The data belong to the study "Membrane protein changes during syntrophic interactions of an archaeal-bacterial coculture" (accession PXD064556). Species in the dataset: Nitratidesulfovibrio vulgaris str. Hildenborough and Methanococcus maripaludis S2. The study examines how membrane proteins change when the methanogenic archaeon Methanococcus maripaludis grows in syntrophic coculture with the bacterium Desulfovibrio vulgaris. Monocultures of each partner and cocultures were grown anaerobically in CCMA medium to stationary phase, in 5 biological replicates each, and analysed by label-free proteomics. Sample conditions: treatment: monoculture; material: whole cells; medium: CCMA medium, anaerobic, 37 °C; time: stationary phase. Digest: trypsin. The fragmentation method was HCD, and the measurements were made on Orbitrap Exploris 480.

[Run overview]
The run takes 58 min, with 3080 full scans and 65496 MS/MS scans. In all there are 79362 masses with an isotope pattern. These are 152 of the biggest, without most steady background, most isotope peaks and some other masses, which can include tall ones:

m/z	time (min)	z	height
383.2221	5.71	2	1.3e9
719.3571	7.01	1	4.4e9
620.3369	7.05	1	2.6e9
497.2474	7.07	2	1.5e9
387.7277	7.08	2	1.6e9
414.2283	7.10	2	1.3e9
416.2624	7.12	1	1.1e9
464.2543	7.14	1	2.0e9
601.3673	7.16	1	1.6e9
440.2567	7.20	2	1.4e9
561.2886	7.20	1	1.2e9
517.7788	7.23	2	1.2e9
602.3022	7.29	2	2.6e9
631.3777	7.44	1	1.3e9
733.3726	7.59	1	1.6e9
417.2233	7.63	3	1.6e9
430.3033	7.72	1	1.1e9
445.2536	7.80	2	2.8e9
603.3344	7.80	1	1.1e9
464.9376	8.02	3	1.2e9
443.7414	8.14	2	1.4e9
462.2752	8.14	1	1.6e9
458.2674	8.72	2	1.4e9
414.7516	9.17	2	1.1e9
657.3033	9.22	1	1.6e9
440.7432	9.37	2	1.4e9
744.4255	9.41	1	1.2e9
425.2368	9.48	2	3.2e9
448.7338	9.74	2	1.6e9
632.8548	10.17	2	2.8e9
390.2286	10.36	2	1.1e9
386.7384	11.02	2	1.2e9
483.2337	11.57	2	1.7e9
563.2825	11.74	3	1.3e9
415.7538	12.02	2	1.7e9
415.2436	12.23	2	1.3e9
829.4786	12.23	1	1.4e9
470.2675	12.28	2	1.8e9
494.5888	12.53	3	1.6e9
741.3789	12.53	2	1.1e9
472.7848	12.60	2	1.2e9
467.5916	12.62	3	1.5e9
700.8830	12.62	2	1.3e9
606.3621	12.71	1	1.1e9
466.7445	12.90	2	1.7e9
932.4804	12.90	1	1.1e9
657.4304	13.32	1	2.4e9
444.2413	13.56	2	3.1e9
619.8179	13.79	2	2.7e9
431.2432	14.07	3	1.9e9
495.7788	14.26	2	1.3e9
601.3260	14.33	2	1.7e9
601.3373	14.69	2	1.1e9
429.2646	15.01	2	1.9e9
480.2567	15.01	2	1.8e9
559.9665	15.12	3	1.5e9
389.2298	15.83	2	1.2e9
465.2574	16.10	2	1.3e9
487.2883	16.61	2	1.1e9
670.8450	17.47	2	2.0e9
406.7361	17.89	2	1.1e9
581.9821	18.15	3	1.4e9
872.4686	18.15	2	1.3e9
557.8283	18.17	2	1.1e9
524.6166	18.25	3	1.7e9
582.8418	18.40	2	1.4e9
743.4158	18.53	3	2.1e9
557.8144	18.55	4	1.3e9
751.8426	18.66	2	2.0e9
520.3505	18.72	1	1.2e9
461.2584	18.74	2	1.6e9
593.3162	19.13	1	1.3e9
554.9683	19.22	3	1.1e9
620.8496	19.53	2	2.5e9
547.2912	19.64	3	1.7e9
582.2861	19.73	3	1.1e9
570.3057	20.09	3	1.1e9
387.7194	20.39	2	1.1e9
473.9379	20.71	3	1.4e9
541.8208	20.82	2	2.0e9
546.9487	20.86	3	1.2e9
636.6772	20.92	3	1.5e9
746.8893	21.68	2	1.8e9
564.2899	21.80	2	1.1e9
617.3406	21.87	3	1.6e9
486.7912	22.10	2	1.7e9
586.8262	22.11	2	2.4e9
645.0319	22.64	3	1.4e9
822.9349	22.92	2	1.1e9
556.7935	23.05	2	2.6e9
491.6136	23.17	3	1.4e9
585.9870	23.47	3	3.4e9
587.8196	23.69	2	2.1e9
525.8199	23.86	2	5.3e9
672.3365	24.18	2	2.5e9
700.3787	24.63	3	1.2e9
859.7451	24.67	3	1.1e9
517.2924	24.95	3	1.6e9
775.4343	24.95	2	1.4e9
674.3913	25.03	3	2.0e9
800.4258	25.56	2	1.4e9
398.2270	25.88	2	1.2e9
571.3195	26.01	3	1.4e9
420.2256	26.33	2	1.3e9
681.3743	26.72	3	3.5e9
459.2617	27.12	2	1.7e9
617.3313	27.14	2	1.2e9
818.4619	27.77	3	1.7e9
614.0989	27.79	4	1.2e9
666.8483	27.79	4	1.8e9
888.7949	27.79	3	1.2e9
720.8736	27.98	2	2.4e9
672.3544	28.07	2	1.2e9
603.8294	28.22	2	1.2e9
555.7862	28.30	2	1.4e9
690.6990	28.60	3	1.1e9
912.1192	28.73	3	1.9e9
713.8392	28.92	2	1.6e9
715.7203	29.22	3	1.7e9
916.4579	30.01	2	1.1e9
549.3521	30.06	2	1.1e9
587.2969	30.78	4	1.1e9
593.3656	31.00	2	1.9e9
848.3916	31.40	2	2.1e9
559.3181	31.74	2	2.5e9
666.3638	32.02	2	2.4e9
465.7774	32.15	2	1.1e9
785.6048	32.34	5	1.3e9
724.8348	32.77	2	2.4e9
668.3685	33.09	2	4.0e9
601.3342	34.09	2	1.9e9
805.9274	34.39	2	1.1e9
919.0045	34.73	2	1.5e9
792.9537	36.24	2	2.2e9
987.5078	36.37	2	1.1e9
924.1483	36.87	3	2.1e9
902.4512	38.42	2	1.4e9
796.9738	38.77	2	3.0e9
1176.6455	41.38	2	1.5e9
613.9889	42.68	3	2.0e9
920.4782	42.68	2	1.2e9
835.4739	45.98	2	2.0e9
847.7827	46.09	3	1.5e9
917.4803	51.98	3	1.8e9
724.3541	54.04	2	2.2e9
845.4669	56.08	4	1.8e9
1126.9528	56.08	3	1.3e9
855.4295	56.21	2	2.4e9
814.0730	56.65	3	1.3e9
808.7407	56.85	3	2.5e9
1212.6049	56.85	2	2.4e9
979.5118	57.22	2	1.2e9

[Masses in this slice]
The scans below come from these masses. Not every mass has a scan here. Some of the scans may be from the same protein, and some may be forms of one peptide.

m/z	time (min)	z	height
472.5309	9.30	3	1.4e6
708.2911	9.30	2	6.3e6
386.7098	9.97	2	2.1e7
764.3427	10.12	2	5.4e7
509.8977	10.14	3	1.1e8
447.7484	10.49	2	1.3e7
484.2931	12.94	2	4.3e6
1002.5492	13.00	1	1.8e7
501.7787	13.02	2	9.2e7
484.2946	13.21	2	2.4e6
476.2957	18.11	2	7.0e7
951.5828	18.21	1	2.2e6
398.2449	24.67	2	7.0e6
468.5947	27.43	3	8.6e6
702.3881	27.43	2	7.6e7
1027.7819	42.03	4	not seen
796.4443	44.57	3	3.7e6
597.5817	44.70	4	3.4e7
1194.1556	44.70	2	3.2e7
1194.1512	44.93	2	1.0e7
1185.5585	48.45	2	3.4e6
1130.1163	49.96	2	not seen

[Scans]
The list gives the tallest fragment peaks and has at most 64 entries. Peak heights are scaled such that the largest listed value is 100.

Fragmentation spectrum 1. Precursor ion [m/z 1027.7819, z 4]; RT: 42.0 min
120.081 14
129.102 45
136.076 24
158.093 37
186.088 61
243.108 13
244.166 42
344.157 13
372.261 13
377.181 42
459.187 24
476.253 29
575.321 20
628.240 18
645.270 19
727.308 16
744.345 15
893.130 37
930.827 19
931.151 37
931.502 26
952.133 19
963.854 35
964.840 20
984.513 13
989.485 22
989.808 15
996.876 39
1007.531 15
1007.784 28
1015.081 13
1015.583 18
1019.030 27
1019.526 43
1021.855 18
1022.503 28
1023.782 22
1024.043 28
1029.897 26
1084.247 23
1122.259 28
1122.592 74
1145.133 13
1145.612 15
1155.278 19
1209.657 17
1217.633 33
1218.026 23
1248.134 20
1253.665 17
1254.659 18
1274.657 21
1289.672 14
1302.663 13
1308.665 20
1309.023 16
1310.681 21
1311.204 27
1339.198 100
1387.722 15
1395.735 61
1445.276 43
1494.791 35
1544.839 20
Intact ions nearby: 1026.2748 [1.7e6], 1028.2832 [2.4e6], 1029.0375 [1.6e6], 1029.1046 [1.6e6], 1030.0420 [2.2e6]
Interpreted peaks:
- y2, 244.166
- y3, 372.261
- y18++, 1015.081
- y20++, 1145.133
- y21++, 1209.657
- y23++, 1310.681
- y24++, 1339.198
- y24+++, 893.130
- y25++, 1395.735
- y25+++, 930.827
- y26++, 1445.276
- y26+++, 963.854
- y27++, 1494.791
- y27+++, 996.876
- y28+++, 1029.897
- y29+++, 1084.247
- y30+++, 1122.259
- y31+++, 1155.278
- b2, 186.088
- b3, 243.108
- b4, 344.157
- b5, 459.187
- b6, 645.270
- b7, 744.345
- y1-H2O, 129.102
- b6-NH3, 628.240
- b7-NH3, 727.308
- a2, 158.093
- internal-VNY, 377.181
- internal-VNYV, 476.253
- imm Y, 136.076
- y18++ isotope, 1015.583
- y30+++ isotope, 1122.592
Likeliest peptide: NAGTDWVNYVVVIGDSEMESGKLTVTVREESELKKPK - 99%

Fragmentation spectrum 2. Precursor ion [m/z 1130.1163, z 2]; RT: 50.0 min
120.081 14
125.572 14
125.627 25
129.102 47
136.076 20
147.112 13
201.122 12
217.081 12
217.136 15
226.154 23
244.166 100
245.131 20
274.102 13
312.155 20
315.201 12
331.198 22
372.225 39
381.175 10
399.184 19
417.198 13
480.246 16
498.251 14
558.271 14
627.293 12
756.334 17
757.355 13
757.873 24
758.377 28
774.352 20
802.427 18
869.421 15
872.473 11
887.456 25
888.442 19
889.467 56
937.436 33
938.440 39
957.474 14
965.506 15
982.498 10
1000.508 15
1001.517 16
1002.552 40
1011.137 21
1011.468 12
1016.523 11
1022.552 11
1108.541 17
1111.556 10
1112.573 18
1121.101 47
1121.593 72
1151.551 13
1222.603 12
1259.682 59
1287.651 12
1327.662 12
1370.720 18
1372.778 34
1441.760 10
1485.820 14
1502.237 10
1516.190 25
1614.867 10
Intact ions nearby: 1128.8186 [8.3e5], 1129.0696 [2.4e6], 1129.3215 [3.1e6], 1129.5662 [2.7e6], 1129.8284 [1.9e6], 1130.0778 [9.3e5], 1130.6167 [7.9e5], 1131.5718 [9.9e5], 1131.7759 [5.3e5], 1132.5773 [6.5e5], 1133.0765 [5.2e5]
Interpreted peaks:
- y1, 147.112
- y2, 244.166
- y3, 315.201
- y4, 372.225
- y8, 802.427
- y9, 889.467
- y10, 1002.552
- y12, 1259.682
- y13, 1372.778
- y15, 1614.867
- y16++, 872.473
- y18++, 965.506
- b2, 217.081
- b4, 417.198
- b7, 774.352
- b9, 1000.508
- b12, 1370.720
- y1-H2O, 129.102
- y2-H2O, 226.154
- b3-H2O, 312.155
- b4-H2O, 399.184
- b5-H2O, 498.251
- b6-H2O, 627.293
- b7-H2O, 756.334
- b8-H2O, 869.421
- b9-H2O, 982.498
- b10-H2O, 1111.556
- prec-H2O++, 1121.101
- prec-NH3++, 1121.593
- internal-SL, 201.122
- b9 isotope, 1001.517
Likeliest peptide: ESLSVEELIEKISSETIGAPK - 90%

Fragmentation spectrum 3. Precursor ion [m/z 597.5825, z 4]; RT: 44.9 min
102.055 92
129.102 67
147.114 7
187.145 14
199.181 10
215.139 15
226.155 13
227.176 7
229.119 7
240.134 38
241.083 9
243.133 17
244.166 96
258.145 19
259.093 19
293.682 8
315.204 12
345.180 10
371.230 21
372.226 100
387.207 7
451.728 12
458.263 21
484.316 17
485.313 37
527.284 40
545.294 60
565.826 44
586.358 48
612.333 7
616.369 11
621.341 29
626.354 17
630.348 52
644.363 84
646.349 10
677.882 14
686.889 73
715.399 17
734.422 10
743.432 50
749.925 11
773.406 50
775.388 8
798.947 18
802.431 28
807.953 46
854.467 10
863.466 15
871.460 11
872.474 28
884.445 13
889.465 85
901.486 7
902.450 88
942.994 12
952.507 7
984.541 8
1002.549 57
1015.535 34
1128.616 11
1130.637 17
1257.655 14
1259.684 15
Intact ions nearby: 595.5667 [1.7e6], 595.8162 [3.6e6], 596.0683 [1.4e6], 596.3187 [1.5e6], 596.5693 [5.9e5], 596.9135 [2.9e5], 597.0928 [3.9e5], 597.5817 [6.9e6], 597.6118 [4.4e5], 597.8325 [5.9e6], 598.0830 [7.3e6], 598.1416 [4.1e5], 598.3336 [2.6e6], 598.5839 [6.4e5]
Compared with scan 2, the neutral mass is about 128.08 Da heavier. Shared peaks include that scan's y2, y3, y4, y8, y9, y10, y12 and y16++. Shifted by that mass: scan 2's b4 to 545.294 (b5 here), b7 to 902.450 (b8 here), b9 to 1128.616 (b10 here).
Interpreted peaks:
- y1, 147.114
- y2, 244.166
- y3, 315.204
- y4, 372.226
- y5, 485.313
- y6, 586.358
- y6++, 293.682
- y7, 715.399
- y8, 802.431
- y9, 889.465
- y10, 1002.549
- y11, 1130.637
- y11++, 565.826
- y12, 1259.684
- y12++, 630.348
- y13++, 686.889
- y14++, 743.432
- y15++, 807.953
- y16++, 872.474
- b2, 258.145
- b3, 345.180
- b4, 458.263
- b5, 545.294
- b6, 644.363
- b7, 773.406
- b7++, 387.207
- b8, 902.450
- b8++, 451.728
- b9, 1015.535
- b10, 1128.616
- b11, 1257.655
- b13++, 749.925
- b16++, 901.486
- y1-H2O, 129.102
- y2-H2O, 226.155
- y9-H2O, 871.460
- y10-H2O, 984.541
- y12-H2O++, 621.341
- y13-H2O++, 677.882
- y14-H2O++, 734.422
- y15-H2O++, 798.947
- y16-H2O++, 863.466
- b2-H2O, 240.134
- b5-H2O, 527.284
- b6-H2O, 626.354
- b8-H2O, 884.445
- b17-H2O++, 942.994
- a6, 616.369
- internal-TI-CO, 187.145
- internal-LI-CO, 199.181
- internal-TI, 215.139
- internal-LI, 227.176
- internal-VE, 229.119
- internal-EE-H2O, 241.083
- internal-EL, 243.133
- internal-EE, 259.093
- internal-IEK, 371.230
- internal-LIEK, 484.316
- imm E, 102.055
Likeliest peptide: KESLSVEELIEKISSETIGAPK - 99%

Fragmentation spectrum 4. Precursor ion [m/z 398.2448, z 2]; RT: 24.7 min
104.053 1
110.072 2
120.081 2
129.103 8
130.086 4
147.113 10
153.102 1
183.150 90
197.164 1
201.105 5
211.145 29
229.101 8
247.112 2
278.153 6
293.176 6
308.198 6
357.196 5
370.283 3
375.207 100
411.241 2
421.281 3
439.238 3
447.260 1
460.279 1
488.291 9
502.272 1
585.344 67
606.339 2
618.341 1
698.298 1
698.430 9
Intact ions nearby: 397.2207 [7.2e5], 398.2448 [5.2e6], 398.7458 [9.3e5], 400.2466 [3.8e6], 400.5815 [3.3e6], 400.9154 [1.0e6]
Interpreted peaks:
- y1, 147.113
- y2, 278.153
- y3, 375.207
- y4, 488.291
- y5, 585.344
- y5++, 293.176
- y6, 698.430
- b2, 211.145
- b3, 308.198
- b4, 421.281
- y1-H2O, 129.103
- y1-NH3, 130.086
- y3-H2O, 357.196
- a2, 183.150
- internal-PM-CO, 201.105
- internal-PM, 229.101
- internal-PLPM, 439.238
- imm M, 104.053
Likeliest peptide: PLPLPMK - 99%

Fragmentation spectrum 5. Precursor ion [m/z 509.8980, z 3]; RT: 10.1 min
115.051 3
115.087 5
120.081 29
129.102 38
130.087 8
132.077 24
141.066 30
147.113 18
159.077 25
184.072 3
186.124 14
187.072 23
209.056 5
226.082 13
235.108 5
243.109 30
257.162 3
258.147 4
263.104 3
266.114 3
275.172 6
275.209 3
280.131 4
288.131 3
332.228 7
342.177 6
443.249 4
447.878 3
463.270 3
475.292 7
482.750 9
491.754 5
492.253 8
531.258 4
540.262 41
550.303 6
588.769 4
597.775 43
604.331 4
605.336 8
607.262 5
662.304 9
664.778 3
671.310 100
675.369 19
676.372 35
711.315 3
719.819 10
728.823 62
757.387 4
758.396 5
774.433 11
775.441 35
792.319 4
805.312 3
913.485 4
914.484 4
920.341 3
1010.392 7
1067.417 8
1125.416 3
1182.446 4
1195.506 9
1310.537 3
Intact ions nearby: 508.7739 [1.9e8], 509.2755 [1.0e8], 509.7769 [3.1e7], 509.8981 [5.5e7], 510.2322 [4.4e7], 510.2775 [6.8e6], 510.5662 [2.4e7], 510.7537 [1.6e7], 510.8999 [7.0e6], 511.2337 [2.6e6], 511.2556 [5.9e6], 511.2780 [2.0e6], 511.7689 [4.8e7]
Interpreted peaks:
- y1, 147.113
- y2, 275.209
- y3, 332.228
- y4, 463.270
- y5, 550.303
- y8++, 482.750
- y9++, 540.262
- y10++, 597.775
- y11++, 671.310
- y11+++, 447.878
- y12++, 728.823
- b2, 187.072
- y1-H2O, 129.102
- y1-NH3, 130.087
- y9-H2O++, 531.258
- y10-H2O++, 588.769
- y11-H2O++, 662.304
- y12-H2O++, 719.819
- a2, 159.077
- internal-GK, 186.124
- internal-DF-CO, 235.108
- internal-DF, 263.104
- imm F, 120.081
Likeliest peptide: ADFDDREESMGKK - 99%
Looks chimeric with: NQVAESIQK (2+, m/z 508.77): b2 243.109, y2 275.172, b3 342.177, y4 475.292, y5 604.331, y6 675.369, y7 774.433

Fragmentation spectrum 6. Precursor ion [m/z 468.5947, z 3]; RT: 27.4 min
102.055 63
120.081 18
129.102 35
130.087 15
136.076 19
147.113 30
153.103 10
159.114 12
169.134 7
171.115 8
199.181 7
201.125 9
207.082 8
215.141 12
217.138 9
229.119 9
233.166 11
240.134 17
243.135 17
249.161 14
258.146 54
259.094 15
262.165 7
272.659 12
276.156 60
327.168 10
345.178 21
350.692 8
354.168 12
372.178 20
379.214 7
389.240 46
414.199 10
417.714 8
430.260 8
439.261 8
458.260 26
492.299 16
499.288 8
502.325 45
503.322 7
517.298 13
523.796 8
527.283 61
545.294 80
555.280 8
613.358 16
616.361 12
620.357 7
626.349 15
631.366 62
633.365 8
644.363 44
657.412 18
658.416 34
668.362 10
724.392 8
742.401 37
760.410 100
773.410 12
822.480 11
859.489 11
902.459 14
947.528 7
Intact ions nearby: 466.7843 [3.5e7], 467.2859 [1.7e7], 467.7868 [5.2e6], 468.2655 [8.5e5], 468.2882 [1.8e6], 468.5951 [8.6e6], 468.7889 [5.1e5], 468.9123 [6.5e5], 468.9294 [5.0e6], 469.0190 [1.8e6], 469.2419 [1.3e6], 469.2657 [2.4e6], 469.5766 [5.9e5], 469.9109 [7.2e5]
Against scan 3, this peptide measures about 983.54 Da lighter. Shared peaks include that scan's b2, b3, b4, b5, b6, b7 and y1.
Interpreted peaks:
- y1, 147.113
- y2, 276.156
- y3, 389.240
- y4, 502.325
- y5, 631.366
- y6, 760.410
- b2, 258.146
- b3, 345.178
- b4, 458.260
- b5, 545.294
- b6, 644.363
- b7, 773.410
- y1-H2O, 129.102
- y1-NH3, 130.087
- y5-H2O, 613.358
- y6-H2O, 742.401
- b2-H2O, 240.134
- b3-H2O, 327.168
- b5-H2O, 527.283
- b6-H2O, 626.349
- a5, 517.298
- internal-SL, 201.125
- internal-EL-CO, 215.141
- internal-VE, 229.119
- internal-EL, 243.135
- internal-EE, 259.094
- internal-EEL-H2O, 354.168
- internal-EEL, 372.178
- imm E, 102.055
Likeliest peptide: KESLSVEELIEK - 99%

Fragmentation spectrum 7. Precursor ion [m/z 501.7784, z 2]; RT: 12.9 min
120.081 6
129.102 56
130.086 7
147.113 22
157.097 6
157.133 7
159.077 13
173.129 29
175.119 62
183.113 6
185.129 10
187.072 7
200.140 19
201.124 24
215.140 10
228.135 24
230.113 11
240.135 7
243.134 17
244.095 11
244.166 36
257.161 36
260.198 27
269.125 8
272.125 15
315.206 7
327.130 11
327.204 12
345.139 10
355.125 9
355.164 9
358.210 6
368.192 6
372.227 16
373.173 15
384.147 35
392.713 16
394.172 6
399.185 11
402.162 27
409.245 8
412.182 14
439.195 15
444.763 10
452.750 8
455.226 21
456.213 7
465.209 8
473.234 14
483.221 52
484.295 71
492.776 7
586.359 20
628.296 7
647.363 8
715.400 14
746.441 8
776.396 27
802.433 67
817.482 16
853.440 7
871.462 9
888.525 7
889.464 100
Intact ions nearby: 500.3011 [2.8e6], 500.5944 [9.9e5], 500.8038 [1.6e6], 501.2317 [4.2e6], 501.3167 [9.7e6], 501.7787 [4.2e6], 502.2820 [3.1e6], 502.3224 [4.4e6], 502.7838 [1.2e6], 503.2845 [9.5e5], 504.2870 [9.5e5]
Compared with scan 2, the neutral mass is about 1256.68 Da lighter. Shared peaks include scan 2's y1, y2, y3, y4, y8 and y9.
Interpreted peaks:
- y1, 147.113
- y2, 244.166
- y3, 315.206
- y4, 372.227
- y6, 586.359
- y7, 715.400
- y8, 802.433
- y9, 889.464
- b2, 201.124
- y1-H2O, 129.102
- y1-NH3, 130.086
- y8-H2O++, 392.713
- y9-H2O, 871.462
- b2-H2O, 183.113
- b4-H2O, 399.185
- a2, 173.129
- prec-H2O++, 492.776
Likeliest peptide: ISSETIGAPK - 99%

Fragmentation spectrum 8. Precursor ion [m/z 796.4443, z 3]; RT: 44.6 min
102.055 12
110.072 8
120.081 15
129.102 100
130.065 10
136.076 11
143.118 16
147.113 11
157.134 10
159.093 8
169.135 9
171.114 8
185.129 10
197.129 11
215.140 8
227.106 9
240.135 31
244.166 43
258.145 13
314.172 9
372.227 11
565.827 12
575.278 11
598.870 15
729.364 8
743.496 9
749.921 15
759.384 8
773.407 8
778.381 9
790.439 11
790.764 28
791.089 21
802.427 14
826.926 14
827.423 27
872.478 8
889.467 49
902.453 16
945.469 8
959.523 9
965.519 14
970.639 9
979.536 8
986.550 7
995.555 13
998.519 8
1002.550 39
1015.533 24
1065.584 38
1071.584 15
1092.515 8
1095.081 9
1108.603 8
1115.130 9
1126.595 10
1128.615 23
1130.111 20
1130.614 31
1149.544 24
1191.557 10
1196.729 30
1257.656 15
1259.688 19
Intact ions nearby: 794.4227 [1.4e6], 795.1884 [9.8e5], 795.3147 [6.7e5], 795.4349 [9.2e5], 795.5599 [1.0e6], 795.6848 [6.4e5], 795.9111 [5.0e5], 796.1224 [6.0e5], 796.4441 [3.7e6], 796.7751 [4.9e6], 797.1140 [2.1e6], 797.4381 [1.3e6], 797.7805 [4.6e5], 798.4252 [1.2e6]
Same neutral mass as scan 3, at another charge and at about the same time. Recurring here: scan 3's y2, y4, y8, y9, y10, y11++, y12 and y16++.
Interpreted peaks:
- y1, 147.113
- y2, 244.166
- y4, 372.227
- y8, 802.427
- y9, 889.467
- y10, 1002.550
- y11++, 565.827
- y12, 1259.688
- y16++, 872.478
- y18++, 965.519
- y20++, 1065.584
- y21++, 1130.111
- b2, 258.145
- b7, 773.407
- b8, 902.453
- b9, 1015.533
- b10, 1128.615
- b11, 1257.656
- b13++, 749.921
- y1-H2O, 129.102
- b2-H2O, 240.135
- b6-NH3++, 314.172
- b9-NH3, 998.519
- prec-H2O+++, 790.439
- prec-NH3+++, 790.764
- internal-IG-CO, 143.118
- internal-IG, 171.114
- internal-TI-H2O, 197.129
- internal-TI, 215.140
- imm E, 102.055
- y21++ isotope, 1130.614
Likeliest peptide: KESLSVEELIEKISSETIGAPK - 90%

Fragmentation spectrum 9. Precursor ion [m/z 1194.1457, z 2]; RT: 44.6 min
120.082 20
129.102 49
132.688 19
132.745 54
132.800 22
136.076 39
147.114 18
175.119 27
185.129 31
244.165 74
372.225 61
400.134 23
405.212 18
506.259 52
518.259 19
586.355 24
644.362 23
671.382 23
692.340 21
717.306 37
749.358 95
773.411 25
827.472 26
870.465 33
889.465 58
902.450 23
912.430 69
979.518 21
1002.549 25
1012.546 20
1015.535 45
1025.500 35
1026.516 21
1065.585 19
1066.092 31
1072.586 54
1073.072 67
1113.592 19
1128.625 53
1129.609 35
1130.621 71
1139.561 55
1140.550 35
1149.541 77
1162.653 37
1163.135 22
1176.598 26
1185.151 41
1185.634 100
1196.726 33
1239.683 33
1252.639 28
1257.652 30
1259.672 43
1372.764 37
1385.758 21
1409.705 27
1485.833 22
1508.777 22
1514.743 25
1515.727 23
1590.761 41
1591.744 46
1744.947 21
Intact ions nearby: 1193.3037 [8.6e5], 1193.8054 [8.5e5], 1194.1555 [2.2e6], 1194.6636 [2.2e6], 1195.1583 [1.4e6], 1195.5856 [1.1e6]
Same neutral mass as scan 3, at another charge and at about the same time. Shared peaks include scan 3's y1, y2, y4, y6, y9, y10, y11 and y12.
Interpreted peaks:
- y1, 147.114
- y2, 244.165
- y4, 372.225
- y6, 586.355
- y9, 889.465
- y10, 1002.549
- y11, 1130.621
- y12, 1259.672
- y13, 1372.764
- y14, 1485.833
- y20++, 1065.585
- b6, 644.362
- b7, 773.411
- b8, 902.450
- b9, 1015.535
- b10, 1128.625
- b11, 1257.652
- b12, 1385.758
- b20++, 1072.586
- y1-H2O, 129.102
- prec-H2O++, 1185.151
- prec-NH3++, 1185.634
- y20++ isotope, 1066.092
Likeliest peptide: KESLSVEELIEKISSETIGAPK - 90%

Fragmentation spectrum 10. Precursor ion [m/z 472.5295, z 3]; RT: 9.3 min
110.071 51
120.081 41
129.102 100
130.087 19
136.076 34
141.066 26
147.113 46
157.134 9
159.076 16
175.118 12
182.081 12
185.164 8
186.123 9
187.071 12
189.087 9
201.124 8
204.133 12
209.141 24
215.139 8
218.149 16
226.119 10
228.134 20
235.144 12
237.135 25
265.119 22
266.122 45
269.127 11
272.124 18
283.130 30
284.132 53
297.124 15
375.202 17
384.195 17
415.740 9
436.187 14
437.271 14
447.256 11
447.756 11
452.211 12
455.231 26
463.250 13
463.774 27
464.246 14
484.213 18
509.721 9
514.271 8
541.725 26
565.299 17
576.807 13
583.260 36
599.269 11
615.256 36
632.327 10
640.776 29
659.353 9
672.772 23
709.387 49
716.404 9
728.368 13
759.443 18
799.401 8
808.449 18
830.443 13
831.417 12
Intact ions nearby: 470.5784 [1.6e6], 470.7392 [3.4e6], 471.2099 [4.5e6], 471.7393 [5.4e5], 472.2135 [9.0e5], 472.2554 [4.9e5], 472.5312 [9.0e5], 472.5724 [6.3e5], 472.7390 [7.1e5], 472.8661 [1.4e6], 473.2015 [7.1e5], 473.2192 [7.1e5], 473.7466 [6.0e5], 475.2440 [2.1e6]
Relative to scan 5, the neutral mass is about 112.11 Da lighter. Recurring here: scan 5's b2 and y1. Shifted by that mass, divided by the ion's charge: that scan's y9++ to 484.213 (y8++ here), y10++ to 541.725 (y9++ here), y11++ to 615.256 (y10++ here), y12++ to 672.772 (y11++ here).
Interpreted peaks:
- y1, 147.113
- y2, 204.133
- y8++, 484.213
- y9++, 541.725
- y10++, 615.256
- y11++, 672.772
- b2, 187.071
- y1-H2O, 129.102
- y1-NH3, 130.087
- y2-H2O, 186.123
- y8-CH4SO++, 452.211
- y10-CH4SO++, 583.260
- y11-CH4SO++, 640.776
- a2, 159.076
- imm F, 120.081
Likeliest peptide: ADFDDREESM(+15.99)GK - 99%

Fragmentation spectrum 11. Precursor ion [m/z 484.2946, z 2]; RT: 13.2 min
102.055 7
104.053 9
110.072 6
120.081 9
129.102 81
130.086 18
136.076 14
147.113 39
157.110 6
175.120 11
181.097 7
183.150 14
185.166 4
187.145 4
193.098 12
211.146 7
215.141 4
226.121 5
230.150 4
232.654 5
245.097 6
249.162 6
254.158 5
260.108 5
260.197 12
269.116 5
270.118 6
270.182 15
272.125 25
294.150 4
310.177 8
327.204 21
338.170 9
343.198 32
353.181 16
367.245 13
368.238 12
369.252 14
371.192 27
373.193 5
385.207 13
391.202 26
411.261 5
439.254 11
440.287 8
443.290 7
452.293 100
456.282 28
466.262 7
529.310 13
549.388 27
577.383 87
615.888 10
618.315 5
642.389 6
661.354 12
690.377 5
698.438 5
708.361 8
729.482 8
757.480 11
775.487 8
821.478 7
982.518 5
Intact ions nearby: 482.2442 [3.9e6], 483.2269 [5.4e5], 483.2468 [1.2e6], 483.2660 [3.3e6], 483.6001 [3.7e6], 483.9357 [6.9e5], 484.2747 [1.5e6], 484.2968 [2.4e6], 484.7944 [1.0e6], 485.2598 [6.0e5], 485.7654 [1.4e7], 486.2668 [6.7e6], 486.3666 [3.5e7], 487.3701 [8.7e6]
Interpreted peaks:
- y1, 147.113
- y2, 294.150
- y3, 391.202
- b2, 254.158
- b3, 367.245
- b4++, 232.654
- b5, 577.383
- b7, 821.478
- y1-H2O, 129.102
- y1-NH3, 130.086
- y2-CH4SO, 230.150
- y3-CH4SO, 327.204
- y3-H2O, 373.193
- y4-CH4SO, 440.287
- a5, 549.388
- prec-CH4SO++, 452.293
- imm M, 104.053
Likeliest peptide: RPLPLPM(+15.99)K - 99%

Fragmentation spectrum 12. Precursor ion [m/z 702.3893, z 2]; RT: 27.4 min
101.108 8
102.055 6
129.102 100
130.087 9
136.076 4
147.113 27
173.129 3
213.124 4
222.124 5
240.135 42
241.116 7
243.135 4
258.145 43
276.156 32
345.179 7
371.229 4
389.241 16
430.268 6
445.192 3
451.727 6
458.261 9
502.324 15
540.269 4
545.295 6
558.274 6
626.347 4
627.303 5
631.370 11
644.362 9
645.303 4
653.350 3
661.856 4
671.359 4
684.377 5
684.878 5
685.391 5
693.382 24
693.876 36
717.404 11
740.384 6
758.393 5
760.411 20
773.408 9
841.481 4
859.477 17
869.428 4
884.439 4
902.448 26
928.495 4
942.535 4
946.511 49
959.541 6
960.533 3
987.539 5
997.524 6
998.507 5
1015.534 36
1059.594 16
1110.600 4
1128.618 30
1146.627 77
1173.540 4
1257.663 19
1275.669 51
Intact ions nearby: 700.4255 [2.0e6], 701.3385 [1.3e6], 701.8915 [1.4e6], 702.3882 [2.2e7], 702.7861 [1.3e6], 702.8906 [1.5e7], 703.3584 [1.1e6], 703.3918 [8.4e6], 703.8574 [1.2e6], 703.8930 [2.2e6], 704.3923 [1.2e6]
Same neutral mass as scan 6, in a different charge state and at about the same time. Shared peaks include scan 6's b6, b7, y1, y2, y3, y4, y5 and y6.
Interpreted peaks:
- y1, 147.113
- y2, 276.156
- y3, 389.241
- y4, 502.324
- y5, 631.370
- y6, 760.411
- y7, 859.477
- y8, 946.511
- y9, 1059.594
- y10, 1146.627
- y11, 1275.669
- b2, 258.145
- b3, 345.179
- b4, 458.261
- b5, 545.295
- b6, 644.362
- b7, 773.408
- b8, 902.448
- b8++, 451.727
- b9, 1015.534
- b10, 1128.618
- b11, 1257.663
- y1-H2O, 129.102
- y1-NH3, 130.087
- y3-H2O, 371.229
- y8-H2O, 928.495
- b2-H2O, 240.135
- b2-NH3, 241.116
- b6-H2O, 626.347
- b8-H2O, 884.439
- b9-H2O, 997.524
- b9-NH3, 998.507
- b10-H2O, 1110.600
- a1, 101.108
- a4, 430.268
- a9, 987.539
- prec-H2O++, 693.382
- prec-NH3++, 693.876
- internal-EL, 243.135
- internal-SVEE, 445.192
- imm E, 102.055
Likeliest peptide: KESLSVEELIEK - 99%

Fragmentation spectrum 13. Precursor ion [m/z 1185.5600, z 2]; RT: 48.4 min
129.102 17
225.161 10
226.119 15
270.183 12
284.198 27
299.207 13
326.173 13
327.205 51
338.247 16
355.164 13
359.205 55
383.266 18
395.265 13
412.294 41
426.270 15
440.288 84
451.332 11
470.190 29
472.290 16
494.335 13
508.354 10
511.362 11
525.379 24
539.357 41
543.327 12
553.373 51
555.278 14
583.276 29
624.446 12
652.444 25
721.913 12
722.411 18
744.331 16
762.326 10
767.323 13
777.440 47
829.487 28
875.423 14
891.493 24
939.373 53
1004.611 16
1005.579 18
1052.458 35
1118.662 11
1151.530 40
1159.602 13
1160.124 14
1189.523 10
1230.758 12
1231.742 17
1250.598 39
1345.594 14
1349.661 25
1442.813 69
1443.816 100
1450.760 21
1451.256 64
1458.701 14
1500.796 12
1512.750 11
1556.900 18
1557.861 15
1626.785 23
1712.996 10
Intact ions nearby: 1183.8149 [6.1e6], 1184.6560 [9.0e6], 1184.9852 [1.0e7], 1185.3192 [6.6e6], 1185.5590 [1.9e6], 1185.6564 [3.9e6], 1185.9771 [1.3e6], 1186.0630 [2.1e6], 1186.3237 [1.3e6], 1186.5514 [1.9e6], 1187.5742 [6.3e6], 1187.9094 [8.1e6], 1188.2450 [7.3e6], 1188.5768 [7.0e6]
Interpreted peaks:
- y7, 767.323
- y9, 939.373
- y10, 1052.458
- y11, 1151.530
- y12, 1250.598
- y13, 1349.661
- y14, 1512.750
- y15, 1626.785
- b7, 744.331
- y1-H2O, 129.102
Likeliest peptide: NAGTDWVNYVVVIGDSEMESGK - 90%
Looks chimeric with: GVIGLIVPQEDLPYTEDGVIPDLIINPHAIPSR (3+, m/z 1184.31): b3 270.183, b4 327.205, y3 359.205, b5 440.288, y4 472.290, y5 543.327, b6 553.373, b7 652.444, y7 777.440, y13 1442.813

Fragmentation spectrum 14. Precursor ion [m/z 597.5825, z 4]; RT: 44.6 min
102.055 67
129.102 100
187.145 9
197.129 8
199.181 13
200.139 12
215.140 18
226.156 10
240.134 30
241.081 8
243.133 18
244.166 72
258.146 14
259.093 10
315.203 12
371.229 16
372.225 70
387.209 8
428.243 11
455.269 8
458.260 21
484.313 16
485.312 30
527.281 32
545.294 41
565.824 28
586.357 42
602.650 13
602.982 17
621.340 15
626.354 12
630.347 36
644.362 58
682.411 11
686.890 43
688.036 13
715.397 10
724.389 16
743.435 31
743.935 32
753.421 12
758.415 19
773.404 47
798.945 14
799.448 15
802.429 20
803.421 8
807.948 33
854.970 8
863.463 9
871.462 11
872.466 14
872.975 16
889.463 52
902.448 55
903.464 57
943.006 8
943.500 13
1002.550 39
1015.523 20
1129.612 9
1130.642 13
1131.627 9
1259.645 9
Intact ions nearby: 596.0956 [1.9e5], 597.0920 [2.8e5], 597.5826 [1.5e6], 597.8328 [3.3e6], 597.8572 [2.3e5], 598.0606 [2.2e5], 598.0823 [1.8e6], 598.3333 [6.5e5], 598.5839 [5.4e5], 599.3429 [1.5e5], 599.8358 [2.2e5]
Same precursor as scan 3 and at about the same time. The peaks in common include scan 3's y10, y11, y11++, y12++, y13++, y14++, y15++ and y16++.
Interpreted peaks:
- y2, 244.166
- y3, 315.203
- y4, 372.225
- y5, 485.312
- y6, 586.357
- y7, 715.397
- y8, 802.429
- y9, 889.463
- y10, 1002.550
- y11, 1130.642
- y11++, 565.824
- y12++, 630.347
- y13++, 686.890
- y14++, 743.435
- y15++, 807.948
- y16++, 872.466
- b2, 258.146
- b4, 458.260
- b5, 545.294
- b6, 644.362
- b7, 773.404
- b7++, 387.209
- b8, 902.448
- b9, 1015.523
- y1-H2O, 129.102
- y2-H2O, 226.156
- y9-H2O, 871.462
- y12-H2O++, 621.340
- y15-H2O++, 798.945
- y15-NH3++, 799.448
- y16-H2O++, 863.463
- b2-H2O, 240.134
- b5-H2O, 527.281
- b6-H2O, 626.354
- b17-H2O++, 943.006
- internal-TI-CO, 187.145
- internal-TI-H2O, 197.129
- internal-TI, 215.140
- internal-EE-H2O, 241.081
- internal-EL, 243.133
- internal-EE, 259.093
- internal-IEK, 371.229
- internal-LIEK, 484.313
- imm E, 102.055
- y14++ isotope, 743.935
- y16++ isotope, 872.975
- b17-H2O++ isotope, 943.500
Likeliest peptide: KESLSVEELIEKISSETIGAPK - 99%

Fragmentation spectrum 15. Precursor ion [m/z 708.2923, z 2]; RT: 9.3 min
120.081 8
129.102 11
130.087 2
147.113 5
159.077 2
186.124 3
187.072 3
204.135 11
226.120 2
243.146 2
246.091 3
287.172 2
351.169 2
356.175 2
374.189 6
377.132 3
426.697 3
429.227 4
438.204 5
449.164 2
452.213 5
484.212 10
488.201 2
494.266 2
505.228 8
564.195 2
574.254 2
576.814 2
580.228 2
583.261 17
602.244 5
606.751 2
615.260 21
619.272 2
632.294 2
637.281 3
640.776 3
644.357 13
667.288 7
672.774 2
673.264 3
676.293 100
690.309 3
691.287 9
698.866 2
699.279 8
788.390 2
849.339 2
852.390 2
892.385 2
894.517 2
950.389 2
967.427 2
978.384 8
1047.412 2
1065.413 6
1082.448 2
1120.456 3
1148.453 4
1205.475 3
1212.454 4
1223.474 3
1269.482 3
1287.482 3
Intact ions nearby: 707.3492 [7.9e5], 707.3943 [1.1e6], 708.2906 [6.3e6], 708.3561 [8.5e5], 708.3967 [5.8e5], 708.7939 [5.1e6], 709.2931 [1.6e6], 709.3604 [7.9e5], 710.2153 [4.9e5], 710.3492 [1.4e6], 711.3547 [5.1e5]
The same neutral mass as scan 10, at another charge and at about the same time. Recurring here: scan 10's b2, y1, y2, y8++, y10++ and y11++.
Interpreted peaks:
- y1, 147.113
- y2, 204.135
- y3, 351.169
- y4, 438.204
- y7, 852.390
- y7++, 426.697
- y8++, 484.212
- y9, 1082.448
- y10++, 615.260
- y11++, 672.774
- b2, 187.072
- b4, 449.164
- b5, 564.195
- b7, 849.339
- b8, 978.384
- b9, 1065.413
- b10, 1212.454
- b11, 1269.482
- y1-H2O, 129.102
- y1-NH3, 130.087
- y2-H2O, 186.124
- y3-CH4SO, 287.172
- y6-CH4SO, 632.294
- y7-CH4SO, 788.390
- y8-NH3, 950.389
- y8-CH4SO++, 452.213
- y10-CH4SO++, 583.261
- y10-NH3++, 606.751
- y11-CH4SO++, 640.776
- b9-H2O, 1047.412
- b10-CH4SO, 1148.453
- b11-CH4SO, 1205.475
- a2, 159.077
- prec-CH4SO++, 676.293
- imm F, 120.081
Likeliest peptide: ADFDDREESM(+15.99)GK - 99%

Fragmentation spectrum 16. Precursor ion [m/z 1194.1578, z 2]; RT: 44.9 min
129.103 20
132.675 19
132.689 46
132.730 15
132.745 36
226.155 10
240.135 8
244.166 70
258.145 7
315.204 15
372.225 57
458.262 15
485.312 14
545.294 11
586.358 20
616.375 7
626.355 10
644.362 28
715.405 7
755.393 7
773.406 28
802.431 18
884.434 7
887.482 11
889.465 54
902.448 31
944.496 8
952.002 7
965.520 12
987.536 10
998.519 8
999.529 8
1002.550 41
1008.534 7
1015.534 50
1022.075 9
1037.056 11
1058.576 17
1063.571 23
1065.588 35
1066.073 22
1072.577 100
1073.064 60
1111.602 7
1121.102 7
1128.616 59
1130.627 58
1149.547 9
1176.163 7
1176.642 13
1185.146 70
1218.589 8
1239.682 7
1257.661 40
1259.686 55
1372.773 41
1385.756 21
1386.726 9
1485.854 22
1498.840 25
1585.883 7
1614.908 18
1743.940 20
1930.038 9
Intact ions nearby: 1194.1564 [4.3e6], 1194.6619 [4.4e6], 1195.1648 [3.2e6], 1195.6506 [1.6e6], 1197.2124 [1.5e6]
Same neutral mass as scan 3, at another charge and at about the same time. The peaks in common include that scan's y4, y5, y6, y7, y8, y9, y10 and y12.
Interpreted peaks:
- y2, 244.166
- y3, 315.204
- y4, 372.225
- y5, 485.312
- y6, 586.358
- y7, 715.405
- y8, 802.431
- y9, 889.465
- y10, 1002.550
- y12, 1259.686
- y13, 1372.773
- y14, 1485.854
- y15, 1614.908
- y16, 1743.940
- y18, 1930.038
- y18++, 965.520
- y19++, 1022.075
- y20++, 1065.588
- b2, 258.145
- b4, 458.262
- b5, 545.294
- b6, 644.362
- b7, 773.406
- b8, 902.448
- b9, 1015.534
- b10, 1128.616
- b11, 1257.661
- b12, 1385.756
- b13, 1498.840
- b14, 1585.883
- b17++, 952.002
- b18++, 1008.534
- b19++, 1037.056
- b20++, 1072.577
- b21++, 1121.102
- y1-H2O, 129.103
- y2-H2O, 226.155
- b2-H2O, 240.135
- b6-H2O, 626.355
- b7-H2O, 755.393
- b8-H2O, 884.434
- b10-NH3, 1111.602
- b18-H2O++, 999.529
- b20-H2O++, 1063.571
- a9, 987.536
- prec-H2O++, 1185.146
Likeliest peptide: KESLSVEELIEKISSETIGAPK - 99%

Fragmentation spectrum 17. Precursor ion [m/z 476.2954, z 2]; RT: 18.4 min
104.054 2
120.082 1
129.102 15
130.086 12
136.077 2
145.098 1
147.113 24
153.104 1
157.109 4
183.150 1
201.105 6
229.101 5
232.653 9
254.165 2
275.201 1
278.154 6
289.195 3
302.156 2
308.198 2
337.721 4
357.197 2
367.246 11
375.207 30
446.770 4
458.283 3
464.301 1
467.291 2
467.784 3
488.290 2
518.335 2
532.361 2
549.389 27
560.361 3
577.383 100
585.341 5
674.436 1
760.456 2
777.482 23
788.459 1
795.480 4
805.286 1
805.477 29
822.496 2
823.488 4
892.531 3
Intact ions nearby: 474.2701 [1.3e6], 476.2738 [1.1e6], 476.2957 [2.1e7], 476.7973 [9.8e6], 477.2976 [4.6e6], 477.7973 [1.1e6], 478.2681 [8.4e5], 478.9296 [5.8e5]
Relative to scan 11, this peptide measures about 16.00 Da lighter. Shared peaks include that scan's b2, b3, b4++, b5 and y1. Moved by the same mass: scan 11's b7 to 805.477, y2 to 278.154, y3 to 375.207.
Interpreted peaks:
- y1, 147.113
- y2, 278.154
- y3, 375.207
- y4, 488.290
- y5, 585.341
- y7, 795.480
- b2, 254.165
- b3, 367.246
- b4, 464.301
- b4++, 232.653
- b5, 577.383
- b5++, 289.195
- b6, 674.436
- b6++, 337.721
- b7, 805.477
- y1-H2O, 129.102
- y1-NH3, 130.086
- y3-H2O, 357.197
- b5-NH3, 560.361
- a5, 549.389
- a7, 777.482
- prec-H2O++, 467.291
- prec-NH3++, 467.784
- internal-PM-CO, 201.105
- internal-PM, 229.101
- internal-PLP, 308.198
- internal-PLPLP, 518.335
- imm M, 104.054
Likeliest peptide: RPLPLPMK - 99%

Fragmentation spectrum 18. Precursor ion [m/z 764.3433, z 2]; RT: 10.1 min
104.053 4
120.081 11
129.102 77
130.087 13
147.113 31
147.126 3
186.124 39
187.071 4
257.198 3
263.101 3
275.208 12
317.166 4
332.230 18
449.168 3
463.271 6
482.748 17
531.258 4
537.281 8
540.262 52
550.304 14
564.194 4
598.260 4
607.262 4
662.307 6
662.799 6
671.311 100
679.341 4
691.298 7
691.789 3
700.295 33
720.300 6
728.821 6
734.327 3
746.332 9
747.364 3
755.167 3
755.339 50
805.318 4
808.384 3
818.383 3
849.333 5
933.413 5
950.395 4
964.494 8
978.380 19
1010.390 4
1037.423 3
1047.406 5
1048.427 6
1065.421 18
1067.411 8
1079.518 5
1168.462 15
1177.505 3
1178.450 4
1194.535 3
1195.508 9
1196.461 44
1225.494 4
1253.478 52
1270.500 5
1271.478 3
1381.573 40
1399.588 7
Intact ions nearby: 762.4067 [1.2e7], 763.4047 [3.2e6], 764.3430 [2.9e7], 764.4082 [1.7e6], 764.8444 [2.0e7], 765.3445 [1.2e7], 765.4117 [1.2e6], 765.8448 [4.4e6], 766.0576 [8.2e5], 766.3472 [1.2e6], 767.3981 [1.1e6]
Same neutral mass as scan 5, at another charge and at about the same time. Shared peaks include scan 5's y2, y3, y4, y5, y8++, y9++, y11++ and y12++.
Interpreted peaks:
- y1, 147.113
- y2, 275.208
- y3, 332.230
- y4, 463.271
- y5, 550.304
- y6, 679.341
- y7, 808.384
- y8, 964.494
- y8++, 482.748
- y9, 1079.518
- y9++, 540.262
- y10, 1194.535
- y11++, 671.311
- y12++, 728.821
- b2, 187.071
- b4, 449.168
- b5, 564.194
- b6, 720.300
- b7, 849.333
- b8, 978.380
- b9, 1065.421
- b10, 1196.461
- b11, 1253.478
- b12, 1381.573
- y1-H2O, 129.102
- y1-NH3, 130.087
- y2-H2O, 257.198
- y9-H2O++, 531.258
- y11-NH3++, 662.799
- b9-H2O, 1047.406
- b10-H2O, 1178.450
- a9, 1037.423
- a10, 1168.462
- prec-H2O++, 755.339
- internal-GK, 186.124
- internal-DF, 263.101
- internal-MGK, 317.166
- imm M, 104.053
- imm F, 120.081
Likeliest peptide: ADFDDREESMGKK - 99%

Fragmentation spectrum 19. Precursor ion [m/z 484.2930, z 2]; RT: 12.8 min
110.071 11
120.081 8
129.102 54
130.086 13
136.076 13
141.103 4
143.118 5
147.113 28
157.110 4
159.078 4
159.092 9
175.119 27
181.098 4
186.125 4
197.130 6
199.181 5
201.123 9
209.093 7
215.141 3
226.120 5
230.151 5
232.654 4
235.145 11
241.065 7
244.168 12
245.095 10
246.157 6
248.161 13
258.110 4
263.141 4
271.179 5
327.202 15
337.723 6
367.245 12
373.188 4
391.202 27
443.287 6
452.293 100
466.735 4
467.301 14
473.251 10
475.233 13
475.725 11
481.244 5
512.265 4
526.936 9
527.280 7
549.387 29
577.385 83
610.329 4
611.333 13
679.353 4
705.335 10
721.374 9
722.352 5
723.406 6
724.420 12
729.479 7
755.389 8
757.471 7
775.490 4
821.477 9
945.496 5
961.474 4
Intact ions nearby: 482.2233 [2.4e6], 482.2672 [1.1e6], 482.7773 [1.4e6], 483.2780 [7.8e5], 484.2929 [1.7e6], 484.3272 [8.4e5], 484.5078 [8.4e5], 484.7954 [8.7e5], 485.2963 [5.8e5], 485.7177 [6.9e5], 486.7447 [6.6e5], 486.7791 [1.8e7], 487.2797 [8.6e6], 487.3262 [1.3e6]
The same precursor as scan 11 and at about the same time. Shared peaks include that scan's b3, b4++, b5, b7, y1 and y3.
Interpreted peaks:
- y1, 147.113
- y3, 391.202
- b3, 367.245
- b4++, 232.654
- b5, 577.385
- b6++, 337.723
- b7, 821.477
- y1-H2O, 129.102
- y1-NH3, 130.086
- y2-CH4SO, 230.151
- y3-CH4SO, 327.202
- b7-CH4SO, 757.471
- a5, 549.387
- prec-CH4SO++, 452.293
Likeliest peptide: RPLPLPM(+15.99)K - 99%

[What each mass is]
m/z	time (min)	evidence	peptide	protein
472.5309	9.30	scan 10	ADFDDREESM(+15.99)GK	thrS
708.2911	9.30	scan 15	ADFDDREESM(+15.99)GK	thrS
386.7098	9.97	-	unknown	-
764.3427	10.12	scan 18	ADFDDREESMGKK	thrS
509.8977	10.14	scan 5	ADFDDREESMGKK	thrS
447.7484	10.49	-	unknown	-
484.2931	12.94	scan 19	RPLPLPM(+15.99)K	thrS
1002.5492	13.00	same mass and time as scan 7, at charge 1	ISSETIGAPK	thrS
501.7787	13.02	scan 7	ISSETIGAPK	thrS
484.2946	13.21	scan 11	RPLPLPM(+15.99)K	thrS
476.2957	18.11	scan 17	RPLPLPMK	thrS
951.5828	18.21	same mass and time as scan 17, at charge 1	RPLPLPMK	thrS
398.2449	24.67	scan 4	PLPLPMK	thrS
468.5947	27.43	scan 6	KESLSVEELIEK	thrS
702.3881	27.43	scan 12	KESLSVEELIEK	thrS
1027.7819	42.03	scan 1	NAGTDWVNYVVVIGDSEMESGKLTVTVREESELKKPK	thrS
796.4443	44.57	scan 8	KESLSVEELIEKISSETIGAPK	thrS
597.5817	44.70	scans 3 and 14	KESLSVEELIEKISSETIGAPK	thrS
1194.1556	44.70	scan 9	KESLSVEELIEKISSETIGAPK	thrS
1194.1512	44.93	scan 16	KESLSVEELIEKISSETIGAPK	thrS
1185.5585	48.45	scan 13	NAGTDWVNYVVVIGDSEMESGK	thrS
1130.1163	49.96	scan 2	ESLSVEELIEKISSETIGAPK	thrS

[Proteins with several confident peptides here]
- Scans 1, 2, 3, 4, 5, 6, 7, 8, 9, 10, 11, 12, 13, 14, 15, 16, 17, 18 and 19: 10 peptides of Threonine--tRNA ligase (thrS, Q6M057). These scans cover residues 533-545 and 548-614 of its 622 residues.